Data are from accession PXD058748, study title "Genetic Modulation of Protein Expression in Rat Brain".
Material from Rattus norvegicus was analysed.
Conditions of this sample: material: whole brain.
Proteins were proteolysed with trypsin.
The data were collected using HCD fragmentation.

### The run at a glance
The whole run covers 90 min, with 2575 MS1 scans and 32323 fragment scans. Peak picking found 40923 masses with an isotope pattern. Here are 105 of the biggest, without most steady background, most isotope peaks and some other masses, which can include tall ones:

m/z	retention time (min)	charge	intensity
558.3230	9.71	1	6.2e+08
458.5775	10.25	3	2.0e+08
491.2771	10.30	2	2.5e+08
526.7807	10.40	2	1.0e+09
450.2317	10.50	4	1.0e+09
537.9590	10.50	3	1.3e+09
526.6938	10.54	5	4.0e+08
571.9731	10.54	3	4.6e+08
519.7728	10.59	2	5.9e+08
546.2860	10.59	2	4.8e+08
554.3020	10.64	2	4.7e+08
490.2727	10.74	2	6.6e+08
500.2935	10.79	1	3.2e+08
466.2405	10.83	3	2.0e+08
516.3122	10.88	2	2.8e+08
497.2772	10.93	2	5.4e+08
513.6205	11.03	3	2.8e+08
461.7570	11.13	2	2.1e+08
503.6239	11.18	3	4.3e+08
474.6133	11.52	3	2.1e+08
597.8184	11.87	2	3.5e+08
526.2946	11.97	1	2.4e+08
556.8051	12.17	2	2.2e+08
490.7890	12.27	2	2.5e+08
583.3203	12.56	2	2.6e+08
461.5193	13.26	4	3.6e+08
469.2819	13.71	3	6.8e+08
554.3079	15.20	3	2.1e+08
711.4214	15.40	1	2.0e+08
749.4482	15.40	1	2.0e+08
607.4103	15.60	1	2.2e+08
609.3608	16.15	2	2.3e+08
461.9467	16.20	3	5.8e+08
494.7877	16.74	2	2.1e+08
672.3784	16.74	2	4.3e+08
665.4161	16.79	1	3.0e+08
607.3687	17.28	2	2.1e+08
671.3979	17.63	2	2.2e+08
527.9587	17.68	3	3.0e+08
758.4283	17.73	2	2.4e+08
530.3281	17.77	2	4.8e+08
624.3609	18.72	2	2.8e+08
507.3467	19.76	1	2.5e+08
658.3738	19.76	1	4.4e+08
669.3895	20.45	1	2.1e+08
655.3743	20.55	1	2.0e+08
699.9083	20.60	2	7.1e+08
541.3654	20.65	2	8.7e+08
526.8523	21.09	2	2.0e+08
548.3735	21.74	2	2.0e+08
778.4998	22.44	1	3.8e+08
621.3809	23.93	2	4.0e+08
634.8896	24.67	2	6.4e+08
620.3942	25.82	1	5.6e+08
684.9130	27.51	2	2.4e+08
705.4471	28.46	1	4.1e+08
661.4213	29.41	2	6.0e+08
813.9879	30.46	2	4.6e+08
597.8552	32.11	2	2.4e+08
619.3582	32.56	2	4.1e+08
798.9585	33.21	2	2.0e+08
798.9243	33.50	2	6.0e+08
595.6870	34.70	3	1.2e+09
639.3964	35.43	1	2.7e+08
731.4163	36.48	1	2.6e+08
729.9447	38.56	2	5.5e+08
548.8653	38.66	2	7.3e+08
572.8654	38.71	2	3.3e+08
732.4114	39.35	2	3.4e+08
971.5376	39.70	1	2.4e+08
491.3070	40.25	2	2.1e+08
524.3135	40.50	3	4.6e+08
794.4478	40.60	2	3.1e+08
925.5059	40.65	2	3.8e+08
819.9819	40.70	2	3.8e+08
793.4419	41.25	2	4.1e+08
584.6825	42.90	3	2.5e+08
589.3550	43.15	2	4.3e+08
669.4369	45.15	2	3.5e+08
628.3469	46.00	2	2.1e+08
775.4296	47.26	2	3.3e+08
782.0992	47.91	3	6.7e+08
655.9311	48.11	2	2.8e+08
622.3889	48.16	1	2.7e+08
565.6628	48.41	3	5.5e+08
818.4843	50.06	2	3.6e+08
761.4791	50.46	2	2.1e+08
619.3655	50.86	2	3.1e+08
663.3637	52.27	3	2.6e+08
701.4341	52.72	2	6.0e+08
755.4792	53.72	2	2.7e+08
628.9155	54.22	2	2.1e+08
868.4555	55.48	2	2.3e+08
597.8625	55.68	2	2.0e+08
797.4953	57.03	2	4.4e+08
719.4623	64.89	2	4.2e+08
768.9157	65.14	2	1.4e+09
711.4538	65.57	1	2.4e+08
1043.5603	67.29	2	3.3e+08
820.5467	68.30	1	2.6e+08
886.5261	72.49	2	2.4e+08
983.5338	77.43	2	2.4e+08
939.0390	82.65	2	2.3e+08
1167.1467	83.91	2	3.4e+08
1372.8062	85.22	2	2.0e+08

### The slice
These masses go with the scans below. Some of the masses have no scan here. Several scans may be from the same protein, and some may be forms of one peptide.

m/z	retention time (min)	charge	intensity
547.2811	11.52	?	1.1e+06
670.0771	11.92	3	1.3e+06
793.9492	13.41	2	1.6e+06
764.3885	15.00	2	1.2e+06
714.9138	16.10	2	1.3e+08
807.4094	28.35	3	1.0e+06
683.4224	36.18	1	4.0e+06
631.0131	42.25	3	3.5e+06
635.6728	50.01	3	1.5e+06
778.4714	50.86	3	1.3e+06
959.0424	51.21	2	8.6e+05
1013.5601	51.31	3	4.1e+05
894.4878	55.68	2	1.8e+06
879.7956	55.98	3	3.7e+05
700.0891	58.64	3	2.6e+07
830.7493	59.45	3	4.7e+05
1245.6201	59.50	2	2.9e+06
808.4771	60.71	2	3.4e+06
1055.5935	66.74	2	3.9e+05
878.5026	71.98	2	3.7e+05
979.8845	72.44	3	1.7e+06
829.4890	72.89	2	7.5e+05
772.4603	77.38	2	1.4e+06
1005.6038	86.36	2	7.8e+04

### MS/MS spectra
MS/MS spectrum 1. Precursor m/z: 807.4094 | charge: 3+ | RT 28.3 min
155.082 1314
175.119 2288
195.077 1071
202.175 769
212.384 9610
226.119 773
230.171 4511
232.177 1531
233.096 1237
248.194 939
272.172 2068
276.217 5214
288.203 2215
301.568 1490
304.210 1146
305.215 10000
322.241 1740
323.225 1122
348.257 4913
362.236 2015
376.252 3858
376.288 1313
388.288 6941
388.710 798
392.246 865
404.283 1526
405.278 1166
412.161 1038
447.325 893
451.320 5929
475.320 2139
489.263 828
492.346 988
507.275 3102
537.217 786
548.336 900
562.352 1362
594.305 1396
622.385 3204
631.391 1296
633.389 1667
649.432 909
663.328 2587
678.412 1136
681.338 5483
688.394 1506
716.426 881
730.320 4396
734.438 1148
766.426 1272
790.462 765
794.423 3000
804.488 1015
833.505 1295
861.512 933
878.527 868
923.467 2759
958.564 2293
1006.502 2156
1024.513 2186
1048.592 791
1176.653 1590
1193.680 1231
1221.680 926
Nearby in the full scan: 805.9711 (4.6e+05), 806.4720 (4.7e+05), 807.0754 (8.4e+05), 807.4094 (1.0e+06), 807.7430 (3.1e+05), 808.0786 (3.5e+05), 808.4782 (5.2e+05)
Assignment: (+304.21)-SDSSLETMENPGVM(+15.99)GNK(+304.21) (leaning) / (+304.21)-SDSSLETM(+15.99)ENPGVMGNK(+304.21) (doubtful)
Localization is not certain.
Explained peaks, assuming the first: 305.215 cleaved tag, 451.320 y1, 681.338 b4, 622.385 y3, 507.275 b2, 794.423 b5, 923.467 b6, 663.328 b4-H2O, 958.564 y7-CH4SO, 1024.513 b7, 1006.502 b7-H2O, 594.305 b3, 766.426 a5, 804.488 y5-CH4SO, 861.512 y6-CH4SO, 548.336 y2-NH3, 392.246 b1, 489.263 b2-H2O

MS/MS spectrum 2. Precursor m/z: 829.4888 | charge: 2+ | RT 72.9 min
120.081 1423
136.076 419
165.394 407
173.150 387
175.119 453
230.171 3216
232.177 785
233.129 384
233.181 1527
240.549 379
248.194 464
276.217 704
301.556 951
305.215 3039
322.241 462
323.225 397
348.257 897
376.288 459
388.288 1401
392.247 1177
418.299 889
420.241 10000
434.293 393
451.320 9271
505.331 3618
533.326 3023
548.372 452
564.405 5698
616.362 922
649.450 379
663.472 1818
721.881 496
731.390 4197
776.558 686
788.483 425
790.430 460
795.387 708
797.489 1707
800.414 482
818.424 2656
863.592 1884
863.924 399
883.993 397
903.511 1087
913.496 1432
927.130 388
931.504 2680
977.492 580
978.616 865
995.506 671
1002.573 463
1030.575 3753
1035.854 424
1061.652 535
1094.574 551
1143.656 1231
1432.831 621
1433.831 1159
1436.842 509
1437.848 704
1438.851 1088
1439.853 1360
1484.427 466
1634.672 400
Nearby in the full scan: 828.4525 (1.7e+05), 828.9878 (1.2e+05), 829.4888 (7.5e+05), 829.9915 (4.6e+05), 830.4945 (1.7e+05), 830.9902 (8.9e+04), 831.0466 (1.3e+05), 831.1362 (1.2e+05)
Assignment: (+304.21)-DIM(+15.99)DSLVLK(+304.21) (confident)
Explained peaks: 420.241 b1, 451.320 y1, 564.405 y2, 731.390 b4-CH4SO, 1030.575 b7-CH4SO, 505.331 a2, 305.215 cleaved tag, 533.326 b2, 931.504 b6-CH4SO, 818.424 b5-CH4SO, 863.592 y5, 663.472 y3, 797.489 p-CH4SO^2, 1143.656 b8-CH4SO, 392.247 a1, 616.362 b3-CH4SO, 978.616 y6, 795.387 b4, 776.558 y4, 995.506 b6, 977.492 b6-H2O, 1094.574 b7, 1061.652 y7-CH4SO, 434.293 y1-NH3

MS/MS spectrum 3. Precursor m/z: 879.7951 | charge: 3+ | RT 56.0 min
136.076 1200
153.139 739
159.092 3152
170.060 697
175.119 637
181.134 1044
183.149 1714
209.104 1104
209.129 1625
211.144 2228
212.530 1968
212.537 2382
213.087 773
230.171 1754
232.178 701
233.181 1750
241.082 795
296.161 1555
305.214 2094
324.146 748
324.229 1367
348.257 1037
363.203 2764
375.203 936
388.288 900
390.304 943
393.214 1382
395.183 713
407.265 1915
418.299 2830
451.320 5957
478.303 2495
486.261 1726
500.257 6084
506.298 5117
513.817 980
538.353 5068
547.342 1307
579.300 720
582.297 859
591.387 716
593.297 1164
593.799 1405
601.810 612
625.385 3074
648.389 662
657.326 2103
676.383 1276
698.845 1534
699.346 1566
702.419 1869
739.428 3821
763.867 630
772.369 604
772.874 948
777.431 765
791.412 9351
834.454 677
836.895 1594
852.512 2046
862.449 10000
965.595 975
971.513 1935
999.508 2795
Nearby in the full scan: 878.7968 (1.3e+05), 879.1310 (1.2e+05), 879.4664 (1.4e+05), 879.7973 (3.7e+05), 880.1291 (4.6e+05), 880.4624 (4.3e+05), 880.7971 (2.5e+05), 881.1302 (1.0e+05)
Assignment: (+304.21)-IEEDAHWQTEELLNSSK(+304.21) (confident)
Explained peaks: 862.449 b5, 791.412 b4, 500.257 b6^2, 451.320 y1, 538.353 y2, 739.428 y4, 159.092 W immonium, 625.385 y3, 418.299 b1, 999.508 b6, 657.326 b8^2, 305.214 cleaved tag, 852.512 y5, 971.513 a6, 836.895 b11^2, 699.346 b9-H2O^2 M+1, 698.845 b9-H2O^2, 593.799 b7^2 M+1, 547.342 b2, 676.383 b3, 593.297 b7^2, 209.104 int AH, 965.595 y6, 772.874 b10^2 M+1, 390.304 a1, 324.146 int HW, 395.183 int AHW, 834.454 a5, 648.389 a3, 772.369 b10^2

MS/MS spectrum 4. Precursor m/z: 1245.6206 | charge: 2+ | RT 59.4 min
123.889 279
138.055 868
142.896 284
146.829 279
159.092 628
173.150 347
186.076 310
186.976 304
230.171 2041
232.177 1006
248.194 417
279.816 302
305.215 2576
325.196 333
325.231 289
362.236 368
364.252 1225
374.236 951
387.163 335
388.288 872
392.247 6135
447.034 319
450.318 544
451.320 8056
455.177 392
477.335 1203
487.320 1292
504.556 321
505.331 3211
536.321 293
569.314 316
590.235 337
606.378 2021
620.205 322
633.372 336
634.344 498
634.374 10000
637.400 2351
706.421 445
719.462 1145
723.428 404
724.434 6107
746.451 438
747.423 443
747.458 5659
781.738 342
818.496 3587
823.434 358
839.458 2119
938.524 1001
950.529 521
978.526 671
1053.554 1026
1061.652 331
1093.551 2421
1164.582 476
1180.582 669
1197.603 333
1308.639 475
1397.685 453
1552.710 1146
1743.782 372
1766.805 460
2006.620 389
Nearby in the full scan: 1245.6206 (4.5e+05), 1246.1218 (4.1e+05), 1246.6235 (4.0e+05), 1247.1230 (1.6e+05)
Assignment: (+304.21)-SLELAC(+57.02)DSQEDVDSWK(+304.21) (confident)
Explained peaks: 634.374 b3, 451.320 y1, 392.247 b1, 724.434 y3, 747.458 b4, 818.496 b5, 505.331 b2, 305.215 cleaved tag, 1093.551 b7, 637.400 y2, 839.458 y4, 606.378 a3, 487.320 b2-H2O, 364.252 a1, 477.335 a2, 1552.710 b11, 719.462 a4, 1053.554 y6, 938.524 y5, 978.526 b6, 1180.582 b8, 159.092 W immonium, 950.529 a6, 1164.582 y7-H2O, 1308.639 b9, 1766.805 b13, 1397.685 y9, 706.421 y3-H2O, 1743.782 y12

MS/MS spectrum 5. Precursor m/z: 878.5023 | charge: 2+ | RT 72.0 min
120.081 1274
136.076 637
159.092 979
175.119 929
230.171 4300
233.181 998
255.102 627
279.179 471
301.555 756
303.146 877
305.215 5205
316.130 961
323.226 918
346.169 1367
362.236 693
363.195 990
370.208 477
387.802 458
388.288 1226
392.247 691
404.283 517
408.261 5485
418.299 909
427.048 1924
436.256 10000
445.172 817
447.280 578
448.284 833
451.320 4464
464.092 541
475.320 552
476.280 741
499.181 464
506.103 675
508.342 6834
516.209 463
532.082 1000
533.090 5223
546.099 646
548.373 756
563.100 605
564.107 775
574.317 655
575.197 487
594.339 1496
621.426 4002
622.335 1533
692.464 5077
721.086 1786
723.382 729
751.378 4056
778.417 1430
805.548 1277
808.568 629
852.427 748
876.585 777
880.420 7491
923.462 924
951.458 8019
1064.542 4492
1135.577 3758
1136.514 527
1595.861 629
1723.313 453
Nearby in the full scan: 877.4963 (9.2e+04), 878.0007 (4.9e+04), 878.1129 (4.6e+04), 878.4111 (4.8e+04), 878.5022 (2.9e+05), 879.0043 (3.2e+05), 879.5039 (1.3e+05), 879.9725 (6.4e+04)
Assignment: (+304.21)-MWEEAIALGK(+304.21) (confident)
Explained peaks: 436.256 b1, 951.458 b5, 880.420 b4, 508.342 y2, 408.261 a1, 305.215 cleaved tag, 692.464 y4, 1064.542 b6, 451.320 y1, 751.378 b3, 621.426 y3, 1135.577 b7, 622.335 b2, 594.339 a2, 805.548 y5, 159.092 W immonium, 316.130 int WE, 923.462 a5, 445.172 int WEE, 876.585 y6, 852.427 a4, 723.382 a3, 516.209 int WEEA

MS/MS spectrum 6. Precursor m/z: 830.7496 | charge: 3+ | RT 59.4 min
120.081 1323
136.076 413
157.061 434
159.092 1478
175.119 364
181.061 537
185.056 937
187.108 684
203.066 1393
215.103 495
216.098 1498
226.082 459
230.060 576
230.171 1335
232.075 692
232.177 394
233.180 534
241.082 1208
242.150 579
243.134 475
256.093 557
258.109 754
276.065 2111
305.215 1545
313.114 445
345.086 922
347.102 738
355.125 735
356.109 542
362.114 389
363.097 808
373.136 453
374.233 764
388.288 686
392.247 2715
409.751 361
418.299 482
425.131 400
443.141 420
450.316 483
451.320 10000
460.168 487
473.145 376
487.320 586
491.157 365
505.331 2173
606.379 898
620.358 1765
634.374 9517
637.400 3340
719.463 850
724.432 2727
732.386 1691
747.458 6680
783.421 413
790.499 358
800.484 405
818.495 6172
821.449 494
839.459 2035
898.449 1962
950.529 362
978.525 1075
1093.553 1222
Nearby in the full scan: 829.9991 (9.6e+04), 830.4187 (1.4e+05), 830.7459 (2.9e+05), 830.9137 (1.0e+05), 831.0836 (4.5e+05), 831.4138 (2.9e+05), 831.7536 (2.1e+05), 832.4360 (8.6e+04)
The same neutral mass as scan 4, at another charge and at about the same time. The peaks in common include that scan's b4, b5, b6, b7, y1, y2, y3 and y4.
Assignment: (+304.21)-SLELAC(+57.02)DSQEDVDSWK(+304.21) (confident)
Explained peaks: 451.320 y1, 634.374 b3, 747.458 b4, 818.495 b5, 637.400 y2, 724.432 y3, 392.247 b1, 505.331 b2, 276.065 int C(+57.02)D, 839.459 y4, 305.215 cleaved tag, 216.098 int SQ, 159.092 W immonium, 203.066 int DS, 1093.553 b7, 978.525 b6, 185.056 int DS-H2O, 345.086 int C(+57.02)DS-H2O, 606.379 a3, 719.463 a4, 363.097 int C(+57.02)DS, 258.109 int QE, 347.102 int AC(+57.02)D, 355.125 int QED-H2O, 232.075 int AC(+57.02), 187.108 int DV-CO, 487.320 b2-H2O, 215.103 int DV, 821.449 y4-H2O, 460.168 int DSQE, 243.134 int LE, 373.136 int QED, 800.484 b5-H2O, 491.157 int C(+57.02)DSQ, 950.529 a6, 790.499 a5

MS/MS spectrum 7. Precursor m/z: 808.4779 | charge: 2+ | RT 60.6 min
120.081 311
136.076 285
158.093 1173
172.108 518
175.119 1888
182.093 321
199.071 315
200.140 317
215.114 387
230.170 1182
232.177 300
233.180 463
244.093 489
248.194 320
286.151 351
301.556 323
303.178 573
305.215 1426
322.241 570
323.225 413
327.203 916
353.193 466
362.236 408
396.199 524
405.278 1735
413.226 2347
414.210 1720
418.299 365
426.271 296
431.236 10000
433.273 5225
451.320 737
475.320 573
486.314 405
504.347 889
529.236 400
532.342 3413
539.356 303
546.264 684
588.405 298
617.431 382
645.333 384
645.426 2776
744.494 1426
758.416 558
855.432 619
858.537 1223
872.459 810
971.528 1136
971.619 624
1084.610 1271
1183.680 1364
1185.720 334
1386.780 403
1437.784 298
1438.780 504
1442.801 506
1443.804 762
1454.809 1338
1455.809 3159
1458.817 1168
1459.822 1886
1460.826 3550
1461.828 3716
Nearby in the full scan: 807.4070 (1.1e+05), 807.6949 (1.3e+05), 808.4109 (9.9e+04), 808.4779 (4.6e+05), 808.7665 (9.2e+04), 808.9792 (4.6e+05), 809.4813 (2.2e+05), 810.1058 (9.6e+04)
Assignment: (+304.21)-QVIVNLVDQAGR (confident)
Explained peaks: 431.236 y4, 433.273 b1, 532.342 b2, 645.426 b3, 413.226 y4-H2O, 175.119 y1, 405.278 a1, 414.210 y4-NH3, 305.215 cleaved tag, 744.494 b4, 1183.680 y11, 1084.610 y10, 858.537 b5, 158.093 y1-NH3, 971.528 y9, 327.203 int IVN, 504.347 a2, 872.459 y8, 546.264 y5, 971.619 b6, 855.432 y8-NH3, 303.178 y3, 758.416 y7, 244.093 int DQ, 529.236 y5-NH3, 215.114 y2-NH3, 645.333 y6, 617.431 a3, 286.151 y3-NH3, 1185.720 b8, 426.271 int VIVN

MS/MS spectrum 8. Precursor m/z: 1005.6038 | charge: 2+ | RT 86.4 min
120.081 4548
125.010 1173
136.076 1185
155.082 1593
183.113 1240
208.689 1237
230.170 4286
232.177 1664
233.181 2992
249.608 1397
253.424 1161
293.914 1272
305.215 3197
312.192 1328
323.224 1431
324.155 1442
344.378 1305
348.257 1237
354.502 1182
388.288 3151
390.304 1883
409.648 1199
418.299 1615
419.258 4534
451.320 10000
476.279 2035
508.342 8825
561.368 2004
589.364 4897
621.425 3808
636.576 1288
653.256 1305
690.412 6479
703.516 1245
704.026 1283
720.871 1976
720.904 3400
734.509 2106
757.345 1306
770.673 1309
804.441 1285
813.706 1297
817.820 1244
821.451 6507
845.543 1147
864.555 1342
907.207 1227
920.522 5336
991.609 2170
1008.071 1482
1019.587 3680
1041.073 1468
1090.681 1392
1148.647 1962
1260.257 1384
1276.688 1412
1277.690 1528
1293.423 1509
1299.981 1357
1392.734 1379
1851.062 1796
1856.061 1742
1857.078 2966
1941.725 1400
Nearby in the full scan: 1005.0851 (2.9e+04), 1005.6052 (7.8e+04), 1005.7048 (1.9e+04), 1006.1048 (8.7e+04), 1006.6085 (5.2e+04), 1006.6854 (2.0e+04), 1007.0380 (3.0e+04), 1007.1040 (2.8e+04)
Assignment: (+304.21)-NGLTMVVQELLGK(+304.21) (confident)
Explained peaks: 451.320 y1, 508.342 y2, 821.451 b5, 690.412 b4, 920.522 b6, 589.364 b3, 419.258 b1, 621.425 y3, 1019.587 b7, 305.215 cleaved tag, 991.609 y6, 734.509 y4, 476.279 b2, 561.368 a3, 1277.690 b9 M+1, 1276.688 b9, 1090.681 y7, 845.543 y5-H2O

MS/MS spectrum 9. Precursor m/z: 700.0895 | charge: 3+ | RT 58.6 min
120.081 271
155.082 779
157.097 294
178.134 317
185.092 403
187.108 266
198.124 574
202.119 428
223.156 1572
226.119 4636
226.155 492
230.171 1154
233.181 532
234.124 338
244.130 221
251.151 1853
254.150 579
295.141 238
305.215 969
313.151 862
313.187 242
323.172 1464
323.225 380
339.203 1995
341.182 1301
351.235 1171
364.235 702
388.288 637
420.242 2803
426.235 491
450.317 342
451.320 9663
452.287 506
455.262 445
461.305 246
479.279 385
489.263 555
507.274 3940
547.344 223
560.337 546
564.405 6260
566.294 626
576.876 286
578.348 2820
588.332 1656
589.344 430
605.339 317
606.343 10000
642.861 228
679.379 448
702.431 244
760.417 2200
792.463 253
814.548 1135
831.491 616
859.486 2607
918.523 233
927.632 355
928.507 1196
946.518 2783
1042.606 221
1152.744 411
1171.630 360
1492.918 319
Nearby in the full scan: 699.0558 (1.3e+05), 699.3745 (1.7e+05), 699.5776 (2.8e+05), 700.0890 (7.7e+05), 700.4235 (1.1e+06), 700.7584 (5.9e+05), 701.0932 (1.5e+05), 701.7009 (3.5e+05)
Assignment: (+304.21)-DSVPGVSPQLLHIK(+304.21) (confident)
Explained peaks: 606.343 b3, 451.320 y1, 564.405 y2, 226.119 int PQ, 507.274 b2, 578.348 a3, 420.242 b1, 946.518 b7, 859.486 b6, 760.417 b5, 339.203 int PQL, 251.151 int LH, 588.332 b3-H2O, 223.156 int LH-CO, 341.182 int SVPG, 928.507 b7-H2O, 351.235 y3^2, 814.548 y4, 305.215 cleaved tag, 313.151 int SPQ, 155.082 int PG, 364.235 int LLH, 566.294 int PGVSPQ, 831.491 a6, 254.150 int VPG, 198.124 int PQ-CO, 489.263 b2-H2O, 452.287 int PQLL, 426.235 int SPQL, 589.344 int PQLLH, 1152.744 y7, 185.092 int SP, 479.279 a2, 1171.630 b9, 927.632 y5, 1492.918 y11, 157.097 int GV, 576.876 y7^2, 187.108 int SV, 702.431 int PQLLHI, 295.141 int SPQ-H2O, 918.523 a7, 244.130 int GVS

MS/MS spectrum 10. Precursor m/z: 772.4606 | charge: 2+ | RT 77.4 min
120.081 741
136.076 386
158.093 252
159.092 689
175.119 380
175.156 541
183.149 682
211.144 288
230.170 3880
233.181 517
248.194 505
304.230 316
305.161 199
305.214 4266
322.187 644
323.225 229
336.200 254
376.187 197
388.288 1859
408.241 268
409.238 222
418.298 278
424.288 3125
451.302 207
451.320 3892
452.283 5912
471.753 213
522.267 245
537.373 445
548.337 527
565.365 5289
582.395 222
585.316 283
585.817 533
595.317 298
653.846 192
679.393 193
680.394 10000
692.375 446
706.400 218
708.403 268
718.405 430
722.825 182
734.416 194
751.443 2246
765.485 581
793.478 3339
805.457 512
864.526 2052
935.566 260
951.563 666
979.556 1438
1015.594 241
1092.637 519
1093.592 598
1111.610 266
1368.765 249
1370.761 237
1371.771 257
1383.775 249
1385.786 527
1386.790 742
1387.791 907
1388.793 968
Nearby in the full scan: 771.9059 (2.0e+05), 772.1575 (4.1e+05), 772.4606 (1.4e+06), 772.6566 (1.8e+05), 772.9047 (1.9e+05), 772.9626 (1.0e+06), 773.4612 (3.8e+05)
Assignment: (+304.21)-FLDLWNK(+304.21) (confident)
Explained peaks: 680.394 b3, 452.283 b1, 565.365 b2, 305.214 cleaved tag, 451.320 y1, 793.478 b4, 424.288 a1, 751.443 y3, 864.526 y4, 979.556 b5, 120.081 F immonium, 159.092 W immonium, 951.563 a5, 1093.592 b6, 765.485 a4, 548.337 y2-NH3, 1092.637 y6, 537.373 a2, 734.416 y3-NH3

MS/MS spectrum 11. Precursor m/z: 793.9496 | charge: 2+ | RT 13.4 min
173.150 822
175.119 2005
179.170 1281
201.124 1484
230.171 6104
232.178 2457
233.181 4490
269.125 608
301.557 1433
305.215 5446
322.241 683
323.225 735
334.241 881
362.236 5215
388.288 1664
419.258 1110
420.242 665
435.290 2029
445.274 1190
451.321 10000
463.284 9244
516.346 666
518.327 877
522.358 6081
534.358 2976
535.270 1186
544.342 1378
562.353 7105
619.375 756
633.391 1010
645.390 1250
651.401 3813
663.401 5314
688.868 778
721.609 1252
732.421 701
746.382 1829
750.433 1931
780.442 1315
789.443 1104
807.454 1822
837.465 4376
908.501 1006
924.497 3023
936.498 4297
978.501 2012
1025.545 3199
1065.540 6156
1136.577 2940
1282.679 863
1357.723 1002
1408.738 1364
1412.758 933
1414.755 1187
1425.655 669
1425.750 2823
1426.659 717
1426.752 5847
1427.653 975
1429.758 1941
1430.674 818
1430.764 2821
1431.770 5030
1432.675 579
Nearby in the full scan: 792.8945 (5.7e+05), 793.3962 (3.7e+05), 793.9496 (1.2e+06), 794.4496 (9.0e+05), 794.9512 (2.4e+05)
Assignment: (+304.21)-GTVTSGEEAK(+304.21) (confident)
Explained peaks: 451.321 y1, 463.284 b2, 562.353 b3, 1065.540 b8, 522.358 y2, 305.215 cleaved tag, 663.401 b4, 362.236 b1, 837.465 y5, 936.498 b7, 651.401 y3, 1025.545 y7, 924.497 y6, 534.358 a3, 1136.577 b9, 435.290 a2, 750.433 b5, 807.454 b6, 201.124 int TV, 544.342 b3-H2O, 780.442 y4, 645.390 b4-H2O, 445.274 b2-H2O, 789.443 b6-H2O, 633.391 y3-H2O, 908.501 a7, 334.241 a1, 732.421 b5-H2O

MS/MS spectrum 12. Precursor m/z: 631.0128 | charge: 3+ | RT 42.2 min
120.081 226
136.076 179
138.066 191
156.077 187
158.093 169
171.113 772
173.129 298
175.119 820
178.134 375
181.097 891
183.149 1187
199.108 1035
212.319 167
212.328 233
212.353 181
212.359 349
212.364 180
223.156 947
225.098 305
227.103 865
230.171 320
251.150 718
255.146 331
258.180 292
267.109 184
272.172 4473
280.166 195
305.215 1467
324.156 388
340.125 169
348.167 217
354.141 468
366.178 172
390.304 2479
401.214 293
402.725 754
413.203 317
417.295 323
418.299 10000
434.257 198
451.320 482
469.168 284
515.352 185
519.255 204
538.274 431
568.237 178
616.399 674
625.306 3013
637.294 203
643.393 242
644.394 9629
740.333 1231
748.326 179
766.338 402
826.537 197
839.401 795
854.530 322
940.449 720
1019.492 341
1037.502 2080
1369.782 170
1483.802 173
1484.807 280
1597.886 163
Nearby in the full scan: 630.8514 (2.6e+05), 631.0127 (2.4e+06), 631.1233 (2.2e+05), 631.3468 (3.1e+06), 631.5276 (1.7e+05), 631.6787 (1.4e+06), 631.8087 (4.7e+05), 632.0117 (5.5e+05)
Assignment: (+304.21)-IPEPIPTVDSHEPR (confident)
Explained peaks: 418.299 b1, 644.394 b3, 272.172 y2, 625.306 y5, 390.304 a1, 1037.502 y9, 305.215 cleaved tag, 740.333 y6, 199.108 int PT, 181.097 int PT-H2O, 227.103 int PE, 175.119 y1, 839.401 y7, 171.113 int PT-CO, 940.449 y8, 616.399 a3, 354.141 int SHE, 538.274 y4, 324.156 int PEP, 1019.492 y9-H2O, 255.146 y2-NH3, 854.530 b5, 413.203 int PTVD, 225.098 int SH, 401.214 y3, 469.168 int DSHE, 519.255 y9^2, 637.294 int PTVDSH, 826.537 a5, 515.352 b2, 267.109 int HE, 340.125 int DSH, 158.093 y1-NH3

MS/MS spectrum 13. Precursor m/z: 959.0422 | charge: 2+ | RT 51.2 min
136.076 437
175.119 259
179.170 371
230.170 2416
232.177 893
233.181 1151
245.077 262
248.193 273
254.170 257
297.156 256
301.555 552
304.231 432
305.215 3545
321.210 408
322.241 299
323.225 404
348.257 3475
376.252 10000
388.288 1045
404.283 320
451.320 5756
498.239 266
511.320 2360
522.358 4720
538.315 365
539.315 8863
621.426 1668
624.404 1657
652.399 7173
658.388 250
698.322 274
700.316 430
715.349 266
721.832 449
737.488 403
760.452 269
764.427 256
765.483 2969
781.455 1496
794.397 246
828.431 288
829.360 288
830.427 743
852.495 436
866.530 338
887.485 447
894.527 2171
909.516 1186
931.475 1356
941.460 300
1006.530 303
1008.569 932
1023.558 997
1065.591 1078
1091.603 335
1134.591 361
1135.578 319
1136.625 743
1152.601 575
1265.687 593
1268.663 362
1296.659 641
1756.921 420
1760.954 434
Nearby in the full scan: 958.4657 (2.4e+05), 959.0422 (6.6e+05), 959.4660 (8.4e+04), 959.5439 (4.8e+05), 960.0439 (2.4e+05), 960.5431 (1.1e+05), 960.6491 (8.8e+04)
Assignment: (+304.21)-AYLLENGAC(+57.02)VAK(+304.21) (confident)
Explained peaks: 376.252 b1, 539.315 b2, 652.399 b3, 451.320 y1, 522.358 y2, 305.215 cleaved tag, 348.257 a1, 765.483 b4, 511.320 a2, 894.527 b5, 621.426 y3, 624.404 a3, 781.455 y4, 909.516 y6, 1065.591 b7, 1023.558 y7, 1008.569 b6, 1136.625 b8, 1296.659 b9, 1265.687 y9, 1152.601 y8, 136.076 Y immonium, 852.495 y5, 737.488 a4, 1268.663 a9, 1134.591 y8-H2O, 866.530 a5, 1135.578 y8-NH3, 1006.530 y7-NH3, 764.427 y4-NH3

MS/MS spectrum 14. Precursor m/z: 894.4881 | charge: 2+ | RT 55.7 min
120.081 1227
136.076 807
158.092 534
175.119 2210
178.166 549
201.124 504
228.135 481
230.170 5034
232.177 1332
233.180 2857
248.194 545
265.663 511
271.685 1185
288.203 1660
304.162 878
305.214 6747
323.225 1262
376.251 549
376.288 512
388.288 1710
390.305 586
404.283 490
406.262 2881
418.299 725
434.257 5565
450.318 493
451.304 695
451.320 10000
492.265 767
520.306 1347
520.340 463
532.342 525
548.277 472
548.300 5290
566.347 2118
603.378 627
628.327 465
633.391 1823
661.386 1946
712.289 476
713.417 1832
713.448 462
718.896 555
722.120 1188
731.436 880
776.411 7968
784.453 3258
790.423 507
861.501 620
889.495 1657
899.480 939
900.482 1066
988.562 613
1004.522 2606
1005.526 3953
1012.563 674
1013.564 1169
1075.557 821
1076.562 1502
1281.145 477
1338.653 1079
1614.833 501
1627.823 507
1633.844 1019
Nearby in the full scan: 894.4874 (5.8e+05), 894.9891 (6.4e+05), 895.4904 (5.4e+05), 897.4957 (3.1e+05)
Assignment: (+304.21)-ENIDIDAFDK(+304.21) (confident)
Explained peaks: 451.320 y1, 776.411 b4, 305.214 cleaved tag, 434.257 b1, 548.300 b2, 784.453 y4, 406.262 a1, 1004.522 b6, 566.347 y2, 661.386 b3, 713.417 y3, 633.391 a3, 889.495 b5, 520.306 a2, 120.081 F immonium, 900.482 y5 M+1, 899.480 y5, 1075.557 b7, 1012.563 y6, 861.501 a5, 228.135 int NI

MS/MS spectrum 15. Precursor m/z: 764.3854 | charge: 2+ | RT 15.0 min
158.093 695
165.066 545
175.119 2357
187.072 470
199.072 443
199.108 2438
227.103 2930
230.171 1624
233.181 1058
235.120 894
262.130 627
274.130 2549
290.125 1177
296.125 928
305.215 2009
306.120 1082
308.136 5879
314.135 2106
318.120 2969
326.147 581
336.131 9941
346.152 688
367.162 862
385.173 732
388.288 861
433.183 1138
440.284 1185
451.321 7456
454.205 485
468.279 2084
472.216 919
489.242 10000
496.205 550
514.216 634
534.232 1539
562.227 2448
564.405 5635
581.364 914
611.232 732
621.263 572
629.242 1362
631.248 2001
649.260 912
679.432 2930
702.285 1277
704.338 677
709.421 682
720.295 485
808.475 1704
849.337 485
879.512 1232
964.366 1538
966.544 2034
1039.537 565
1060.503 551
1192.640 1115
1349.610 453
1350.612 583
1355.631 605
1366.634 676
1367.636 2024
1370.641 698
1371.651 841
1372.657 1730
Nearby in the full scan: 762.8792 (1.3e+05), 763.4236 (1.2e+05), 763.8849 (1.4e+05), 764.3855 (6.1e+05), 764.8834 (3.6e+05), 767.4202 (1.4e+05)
Assignment: (+304.21)-YLQTNDGAGER (fairly confident)
Explained peaks: 489.242 y5, 175.119 y1, 468.279 b1, 305.215 cleaved tag, 440.284 a1, 472.216 y5-NH3, 581.364 b2, 158.093 y1-NH3, 709.421 b3, 1039.537 b6, 1060.503 y10

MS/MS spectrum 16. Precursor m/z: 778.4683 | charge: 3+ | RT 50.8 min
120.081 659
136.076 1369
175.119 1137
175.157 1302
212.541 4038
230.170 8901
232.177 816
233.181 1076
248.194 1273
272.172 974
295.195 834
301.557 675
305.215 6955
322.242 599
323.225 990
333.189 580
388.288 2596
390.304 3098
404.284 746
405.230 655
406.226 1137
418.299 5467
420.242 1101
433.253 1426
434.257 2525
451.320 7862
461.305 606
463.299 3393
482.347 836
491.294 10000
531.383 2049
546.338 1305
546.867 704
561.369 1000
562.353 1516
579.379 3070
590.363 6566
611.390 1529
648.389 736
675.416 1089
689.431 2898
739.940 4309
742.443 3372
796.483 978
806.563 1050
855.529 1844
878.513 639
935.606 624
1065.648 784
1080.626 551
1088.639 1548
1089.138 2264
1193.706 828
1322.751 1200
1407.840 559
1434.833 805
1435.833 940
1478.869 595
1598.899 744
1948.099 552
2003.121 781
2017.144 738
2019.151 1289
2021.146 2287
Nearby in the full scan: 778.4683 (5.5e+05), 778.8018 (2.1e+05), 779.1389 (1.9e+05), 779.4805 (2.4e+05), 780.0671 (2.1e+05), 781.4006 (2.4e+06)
Assignment: (+304.21)-ILK(+304.21)EEQELYQK(+304.21) (confident)
Explained peaks: 451.320 y1, 305.215 cleaved tag, 418.299 b1, 739.940 b7^2, 742.443 y3, 390.304 a1, 579.379 y2, 531.383 b2, 855.529 y4, 611.390 b5^2, 562.353 y2-NH3, 136.076 Y immonium, 675.416 b6^2, 561.369 y2-H2O, 796.483 b8^2, 482.347 b3^2, 546.867 b4^2, 1478.869 b7

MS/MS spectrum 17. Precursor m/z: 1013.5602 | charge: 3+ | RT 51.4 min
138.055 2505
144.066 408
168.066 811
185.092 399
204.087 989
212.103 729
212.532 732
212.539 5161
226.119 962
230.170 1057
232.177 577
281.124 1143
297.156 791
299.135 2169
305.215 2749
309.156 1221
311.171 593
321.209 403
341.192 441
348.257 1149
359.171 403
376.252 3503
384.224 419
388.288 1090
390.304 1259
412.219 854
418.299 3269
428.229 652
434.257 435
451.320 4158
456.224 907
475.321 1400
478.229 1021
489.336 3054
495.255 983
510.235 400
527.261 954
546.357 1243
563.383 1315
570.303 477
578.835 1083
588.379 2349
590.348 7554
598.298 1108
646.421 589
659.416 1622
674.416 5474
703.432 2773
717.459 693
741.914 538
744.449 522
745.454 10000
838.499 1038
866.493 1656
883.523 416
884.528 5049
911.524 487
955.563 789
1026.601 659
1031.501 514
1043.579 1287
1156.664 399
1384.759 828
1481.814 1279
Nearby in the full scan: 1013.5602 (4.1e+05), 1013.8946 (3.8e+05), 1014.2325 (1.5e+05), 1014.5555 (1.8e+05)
Assignment: (+304.21)-AIGQAPSNLTVSNPPNFAAPQAHK(+304.21) (confident)
Explained peaks: 745.454 b5, 674.416 b4, 884.528 y5, 451.320 y1, 376.252 b1, 489.336 b2, 305.215 cleaved tag, 588.379 y2, 299.135 int PSN, 659.416 y3, 1043.579 b8, 1481.814 y11, 546.357 b3, 309.156 int NPP, 348.257 a1, 281.124 int PSN-H2O, 598.298 int PPNFAA, 226.119 int PQ, 527.261 int PPNFA, 456.224 int PPNF, 412.219 int PSNL, 1384.759 y10, 297.156 int QAP, 955.563 y6, 212.103 int NP, 717.459 a5, 1026.601 y7, 646.421 a4, 911.524 b7-H2O, 434.257 y5-NH3^2, 359.171 int PNF, 185.092 int PS, 1156.664 b9

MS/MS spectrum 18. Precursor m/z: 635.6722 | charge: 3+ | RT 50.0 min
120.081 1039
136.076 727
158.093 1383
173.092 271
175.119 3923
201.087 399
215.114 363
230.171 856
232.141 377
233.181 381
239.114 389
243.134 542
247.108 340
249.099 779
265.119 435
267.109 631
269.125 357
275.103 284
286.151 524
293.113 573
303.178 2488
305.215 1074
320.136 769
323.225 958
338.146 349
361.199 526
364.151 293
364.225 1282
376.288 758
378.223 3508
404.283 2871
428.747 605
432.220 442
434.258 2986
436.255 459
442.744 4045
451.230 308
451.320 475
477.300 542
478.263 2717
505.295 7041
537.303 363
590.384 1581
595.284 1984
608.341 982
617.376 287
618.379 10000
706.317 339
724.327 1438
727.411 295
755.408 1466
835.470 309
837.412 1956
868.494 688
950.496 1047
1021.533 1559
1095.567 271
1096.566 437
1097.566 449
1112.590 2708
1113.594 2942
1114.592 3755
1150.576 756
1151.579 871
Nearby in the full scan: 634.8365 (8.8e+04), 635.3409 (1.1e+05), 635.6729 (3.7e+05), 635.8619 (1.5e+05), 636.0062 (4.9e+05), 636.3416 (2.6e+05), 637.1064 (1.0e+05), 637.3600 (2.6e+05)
Assignment: (+304.21)-EALHEALLEYEAGR (confident)
Explained peaks: 618.379 b3, 505.295 b2, 442.744 b5^2, 175.119 y1, 378.223 b4^2, 434.258 b1, 478.263 b6^2, 303.178 y3, 595.284 y5, 837.412 y7, 590.384 a3, 1021.533 y9, 724.327 y6, 158.093 y1-NH3, 305.215 cleaved tag, 950.496 y8, 1151.579 y10 M+1, 249.099 int HE-H2O, 320.136 int HEA-H2O, 1150.576 y10, 136.076 Y immonium, 267.109 int HE, 293.113 int EY, 243.134 int LE, 477.300 a2, 286.151 y3-NH3, 432.220 y4, 265.119 int EY-CO, 201.087 int EA, 239.114 int HE-CO, 232.141 y2, 215.114 y2-NH3, 338.146 int HEA, 706.317 y6-H2O, 451.230 int ALHE, 364.151 int YEA, 275.103 int EY-H2O, 173.092 int EA-CO
Likely interfering peptide: (+304.21)-MTAFIVER/2 at m/z 635.86, with 537.303 b2, 608.341 b3, 755.408 b4, 835.470 y7, 868.494 b5

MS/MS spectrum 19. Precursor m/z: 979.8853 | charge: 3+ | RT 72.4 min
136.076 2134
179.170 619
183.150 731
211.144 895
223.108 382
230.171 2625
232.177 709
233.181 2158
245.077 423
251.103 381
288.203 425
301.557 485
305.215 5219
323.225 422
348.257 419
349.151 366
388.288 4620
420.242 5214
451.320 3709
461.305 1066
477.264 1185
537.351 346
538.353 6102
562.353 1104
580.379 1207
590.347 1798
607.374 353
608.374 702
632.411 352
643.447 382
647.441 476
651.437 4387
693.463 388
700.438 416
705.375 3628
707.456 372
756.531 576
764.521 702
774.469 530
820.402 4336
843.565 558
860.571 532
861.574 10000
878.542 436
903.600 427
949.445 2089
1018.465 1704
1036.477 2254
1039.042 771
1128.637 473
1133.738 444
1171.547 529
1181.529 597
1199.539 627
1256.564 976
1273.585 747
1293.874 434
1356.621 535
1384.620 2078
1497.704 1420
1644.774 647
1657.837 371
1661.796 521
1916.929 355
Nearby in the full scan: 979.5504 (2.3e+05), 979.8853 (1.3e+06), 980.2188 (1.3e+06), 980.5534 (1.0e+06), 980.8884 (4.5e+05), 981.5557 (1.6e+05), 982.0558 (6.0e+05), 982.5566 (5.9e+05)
Assignment: (+304.21)-DGIDDESYGQIFK(+304.21)PIISK(+304.21) (confident)
Explained peaks: 861.574 y5, 538.353 y2, 305.215 cleaved tag, 420.242 b1, 651.437 y3, 820.402 b5, 451.320 y1, 705.375 b4, 1036.477 b7, 136.076 Y immonium, 949.445 b6, 1384.620 b10, 590.347 b3, 1018.465 b7-H2O, 1497.704 b11, 580.379 int FK(+304.21), 477.264 b2, 562.353 a3, 1256.564 b9, 211.144 int PI, 1039.042 b13^2, 183.150 int PI-CO, 764.521 y4, 1644.774 b12, 1199.539 b8, 1181.529 b8-H2O, 756.531 int K(+304.21)PII, 843.565 y5-H2O, 1356.621 a10, 1171.547 a8, 647.441 y6^2, 1293.874 y6, 245.077 int DE, 693.463 int IFK(+304.21), 223.108 int SY-CO, 643.447 int K(+304.21)PI, 251.103 int SY, 349.151 int YGQ

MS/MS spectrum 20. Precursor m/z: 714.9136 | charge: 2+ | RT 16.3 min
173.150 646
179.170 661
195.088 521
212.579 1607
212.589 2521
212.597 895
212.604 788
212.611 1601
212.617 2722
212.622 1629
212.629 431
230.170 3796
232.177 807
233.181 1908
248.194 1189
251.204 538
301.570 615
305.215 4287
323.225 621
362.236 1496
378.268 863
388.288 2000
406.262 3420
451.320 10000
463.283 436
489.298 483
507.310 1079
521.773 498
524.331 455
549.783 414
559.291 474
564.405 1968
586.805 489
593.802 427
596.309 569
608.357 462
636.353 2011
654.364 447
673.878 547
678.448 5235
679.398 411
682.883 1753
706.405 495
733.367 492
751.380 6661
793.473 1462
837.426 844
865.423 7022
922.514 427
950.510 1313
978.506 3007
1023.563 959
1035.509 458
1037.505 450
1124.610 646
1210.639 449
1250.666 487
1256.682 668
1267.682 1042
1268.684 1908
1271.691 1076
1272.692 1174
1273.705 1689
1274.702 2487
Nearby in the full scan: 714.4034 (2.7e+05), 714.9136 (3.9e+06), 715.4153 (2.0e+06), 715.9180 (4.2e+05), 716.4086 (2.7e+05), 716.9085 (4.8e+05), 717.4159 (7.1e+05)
Assignment: (+304.21)-TTEDNIK(+304.21) (confident)
Explained peaks: 451.320 y1, 865.423 b5, 751.380 b4, 678.448 y3, 305.215 cleaved tag, 406.262 b1, 978.506 b6, 636.353 b3, 564.405 y2, 793.473 y4, 950.510 a6, 507.310 b2, 1023.563 y6, 378.268 a1, 837.426 a5, 706.405 p-NH3^2, 733.367 b4-H2O, 489.298 b2-H2O, 608.357 a3, 922.514 y5

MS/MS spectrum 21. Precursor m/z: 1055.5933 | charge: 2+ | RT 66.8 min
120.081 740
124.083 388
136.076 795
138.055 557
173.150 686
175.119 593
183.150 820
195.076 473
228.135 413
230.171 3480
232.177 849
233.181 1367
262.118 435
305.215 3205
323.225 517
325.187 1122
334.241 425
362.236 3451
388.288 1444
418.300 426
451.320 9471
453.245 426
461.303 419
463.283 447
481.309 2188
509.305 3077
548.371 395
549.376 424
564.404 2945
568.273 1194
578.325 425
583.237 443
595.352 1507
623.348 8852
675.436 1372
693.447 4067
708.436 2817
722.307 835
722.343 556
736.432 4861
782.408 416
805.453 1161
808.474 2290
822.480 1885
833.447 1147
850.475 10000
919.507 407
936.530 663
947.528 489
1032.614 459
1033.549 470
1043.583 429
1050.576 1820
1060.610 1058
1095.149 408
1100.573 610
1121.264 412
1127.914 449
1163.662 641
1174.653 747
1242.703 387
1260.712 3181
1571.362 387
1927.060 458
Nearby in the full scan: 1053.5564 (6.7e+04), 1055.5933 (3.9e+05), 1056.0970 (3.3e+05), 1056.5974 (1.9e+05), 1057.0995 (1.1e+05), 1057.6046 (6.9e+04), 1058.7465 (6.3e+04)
Assignment: (+304.21)-GFNLNPLNQDELK(+304.21) (confident)
Explained peaks: 850.475 b5, 451.320 y1, 623.348 b3, 736.432 b4, 693.447 y3, 362.236 b1, 305.215 cleaved tag, 1260.712 y8, 509.305 b2, 564.404 y2, 708.436 a4, 808.474 y4, 481.309 a2, 822.480 a5, 1050.576 y6, 595.352 a3, 675.436 y3-H2O, 568.273 int PLNQD, 833.447 b5-NH3, 325.187 int LNP, 1060.610 b7, 1174.653 b8, 120.081 F immonium, 936.530 y5, 1163.662 y7, 947.528 b6, 1033.549 y6-NH3, 1032.614 a7, 262.118 int FN, 1043.583 b7-NH3, 453.245 int PLNQ, 334.241 a1, 228.135 int NL, 919.507 y5-NH3, 1242.703 y8-H2O

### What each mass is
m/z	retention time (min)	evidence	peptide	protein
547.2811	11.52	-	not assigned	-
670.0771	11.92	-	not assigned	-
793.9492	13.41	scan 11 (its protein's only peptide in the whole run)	(+304.21)-GTVTSGEEAK(+304.21)	Chd2 (rests on one peptide)
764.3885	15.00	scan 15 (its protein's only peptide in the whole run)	(+304.21)-YLQTNDGAGER	Eml6 (rests on one peptide)
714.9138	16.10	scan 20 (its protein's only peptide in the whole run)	(+304.21)-TTEDNIK(+304.21)	St13 (rests on one peptide)
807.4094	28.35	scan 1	(+304.21)-SDSSLETMENPGVM(+15.99)GNK(+304.21) (site uncertain)	Inpp5f
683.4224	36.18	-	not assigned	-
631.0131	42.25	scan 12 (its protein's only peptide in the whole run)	(+304.21)-IPEPIPTVDSHEPR	Jpt2 (rests on one peptide)
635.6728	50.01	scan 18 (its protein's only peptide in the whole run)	(+304.21)-EALHEALLEYEAGR	Esrra (rests on one peptide)
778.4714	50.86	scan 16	(+304.21)-ILK(+304.21)EEQELYQK(+304.21)	Myo6
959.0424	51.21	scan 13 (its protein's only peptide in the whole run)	(+304.21)-AYLLENGAC(+57.02)VAK(+304.21)	Rims3 (rests on one peptide)
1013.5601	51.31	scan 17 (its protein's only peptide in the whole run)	(+304.21)-AIGQAPSNLTVSNPPNFAAPQAHK(+304.21)	Ncoa6 (rests on one peptide)
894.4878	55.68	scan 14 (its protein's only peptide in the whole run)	(+304.21)-ENIDIDAFDK(+304.21)	Dennd4a (rests on one peptide)
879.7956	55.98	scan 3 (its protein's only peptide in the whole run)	(+304.21)-IEEDAHWQTEELLNSSK(+304.21)	Lrch1 (rests on one peptide)
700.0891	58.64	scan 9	(+304.21)-DSVPGVSPQLLHIK(+304.21)	Plcl2
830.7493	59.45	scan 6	(+304.21)-SLELAC(+57.02)DSQEDVDSWK(+304.21)	Dnm3
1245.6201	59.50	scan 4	(+304.21)-SLELAC(+57.02)DSQEDVDSWK(+304.21)	Dnm3
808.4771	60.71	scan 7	(+304.21)-QVIVNLVDQAGR	Inpp5f
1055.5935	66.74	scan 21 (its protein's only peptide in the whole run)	(+304.21)-GFNLNPLNQDELK(+304.21)	Pdrg1 (rests on one peptide)
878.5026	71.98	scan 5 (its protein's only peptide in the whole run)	(+304.21)-MWEEAIALGK(+304.21)	Dock1 (rests on one peptide)
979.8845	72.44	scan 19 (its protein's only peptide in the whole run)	(+304.21)-DGIDDESYGQIFK(+304.21)PIISK(+304.21)	Hdac2 (rests on one peptide)
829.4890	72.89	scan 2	(+304.21)-DIM(+15.99)DSLVLK(+304.21)	Lrrc47
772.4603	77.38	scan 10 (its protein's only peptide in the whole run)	(+304.21)-FLDLWNK(+304.21)	Dcun1d1 (rests on one peptide)
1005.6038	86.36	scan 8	(+304.21)-NGLTMVVQELLGK(+304.21)	Ankrd28

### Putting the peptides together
- Scans 1 and 7: 2 peptides of Inositol polyphosphate-5-phosphatase F (Inpp5f, A0A8I5ZLP4). These scans cover residues 381-392 and 836-852 of its 1140 residues.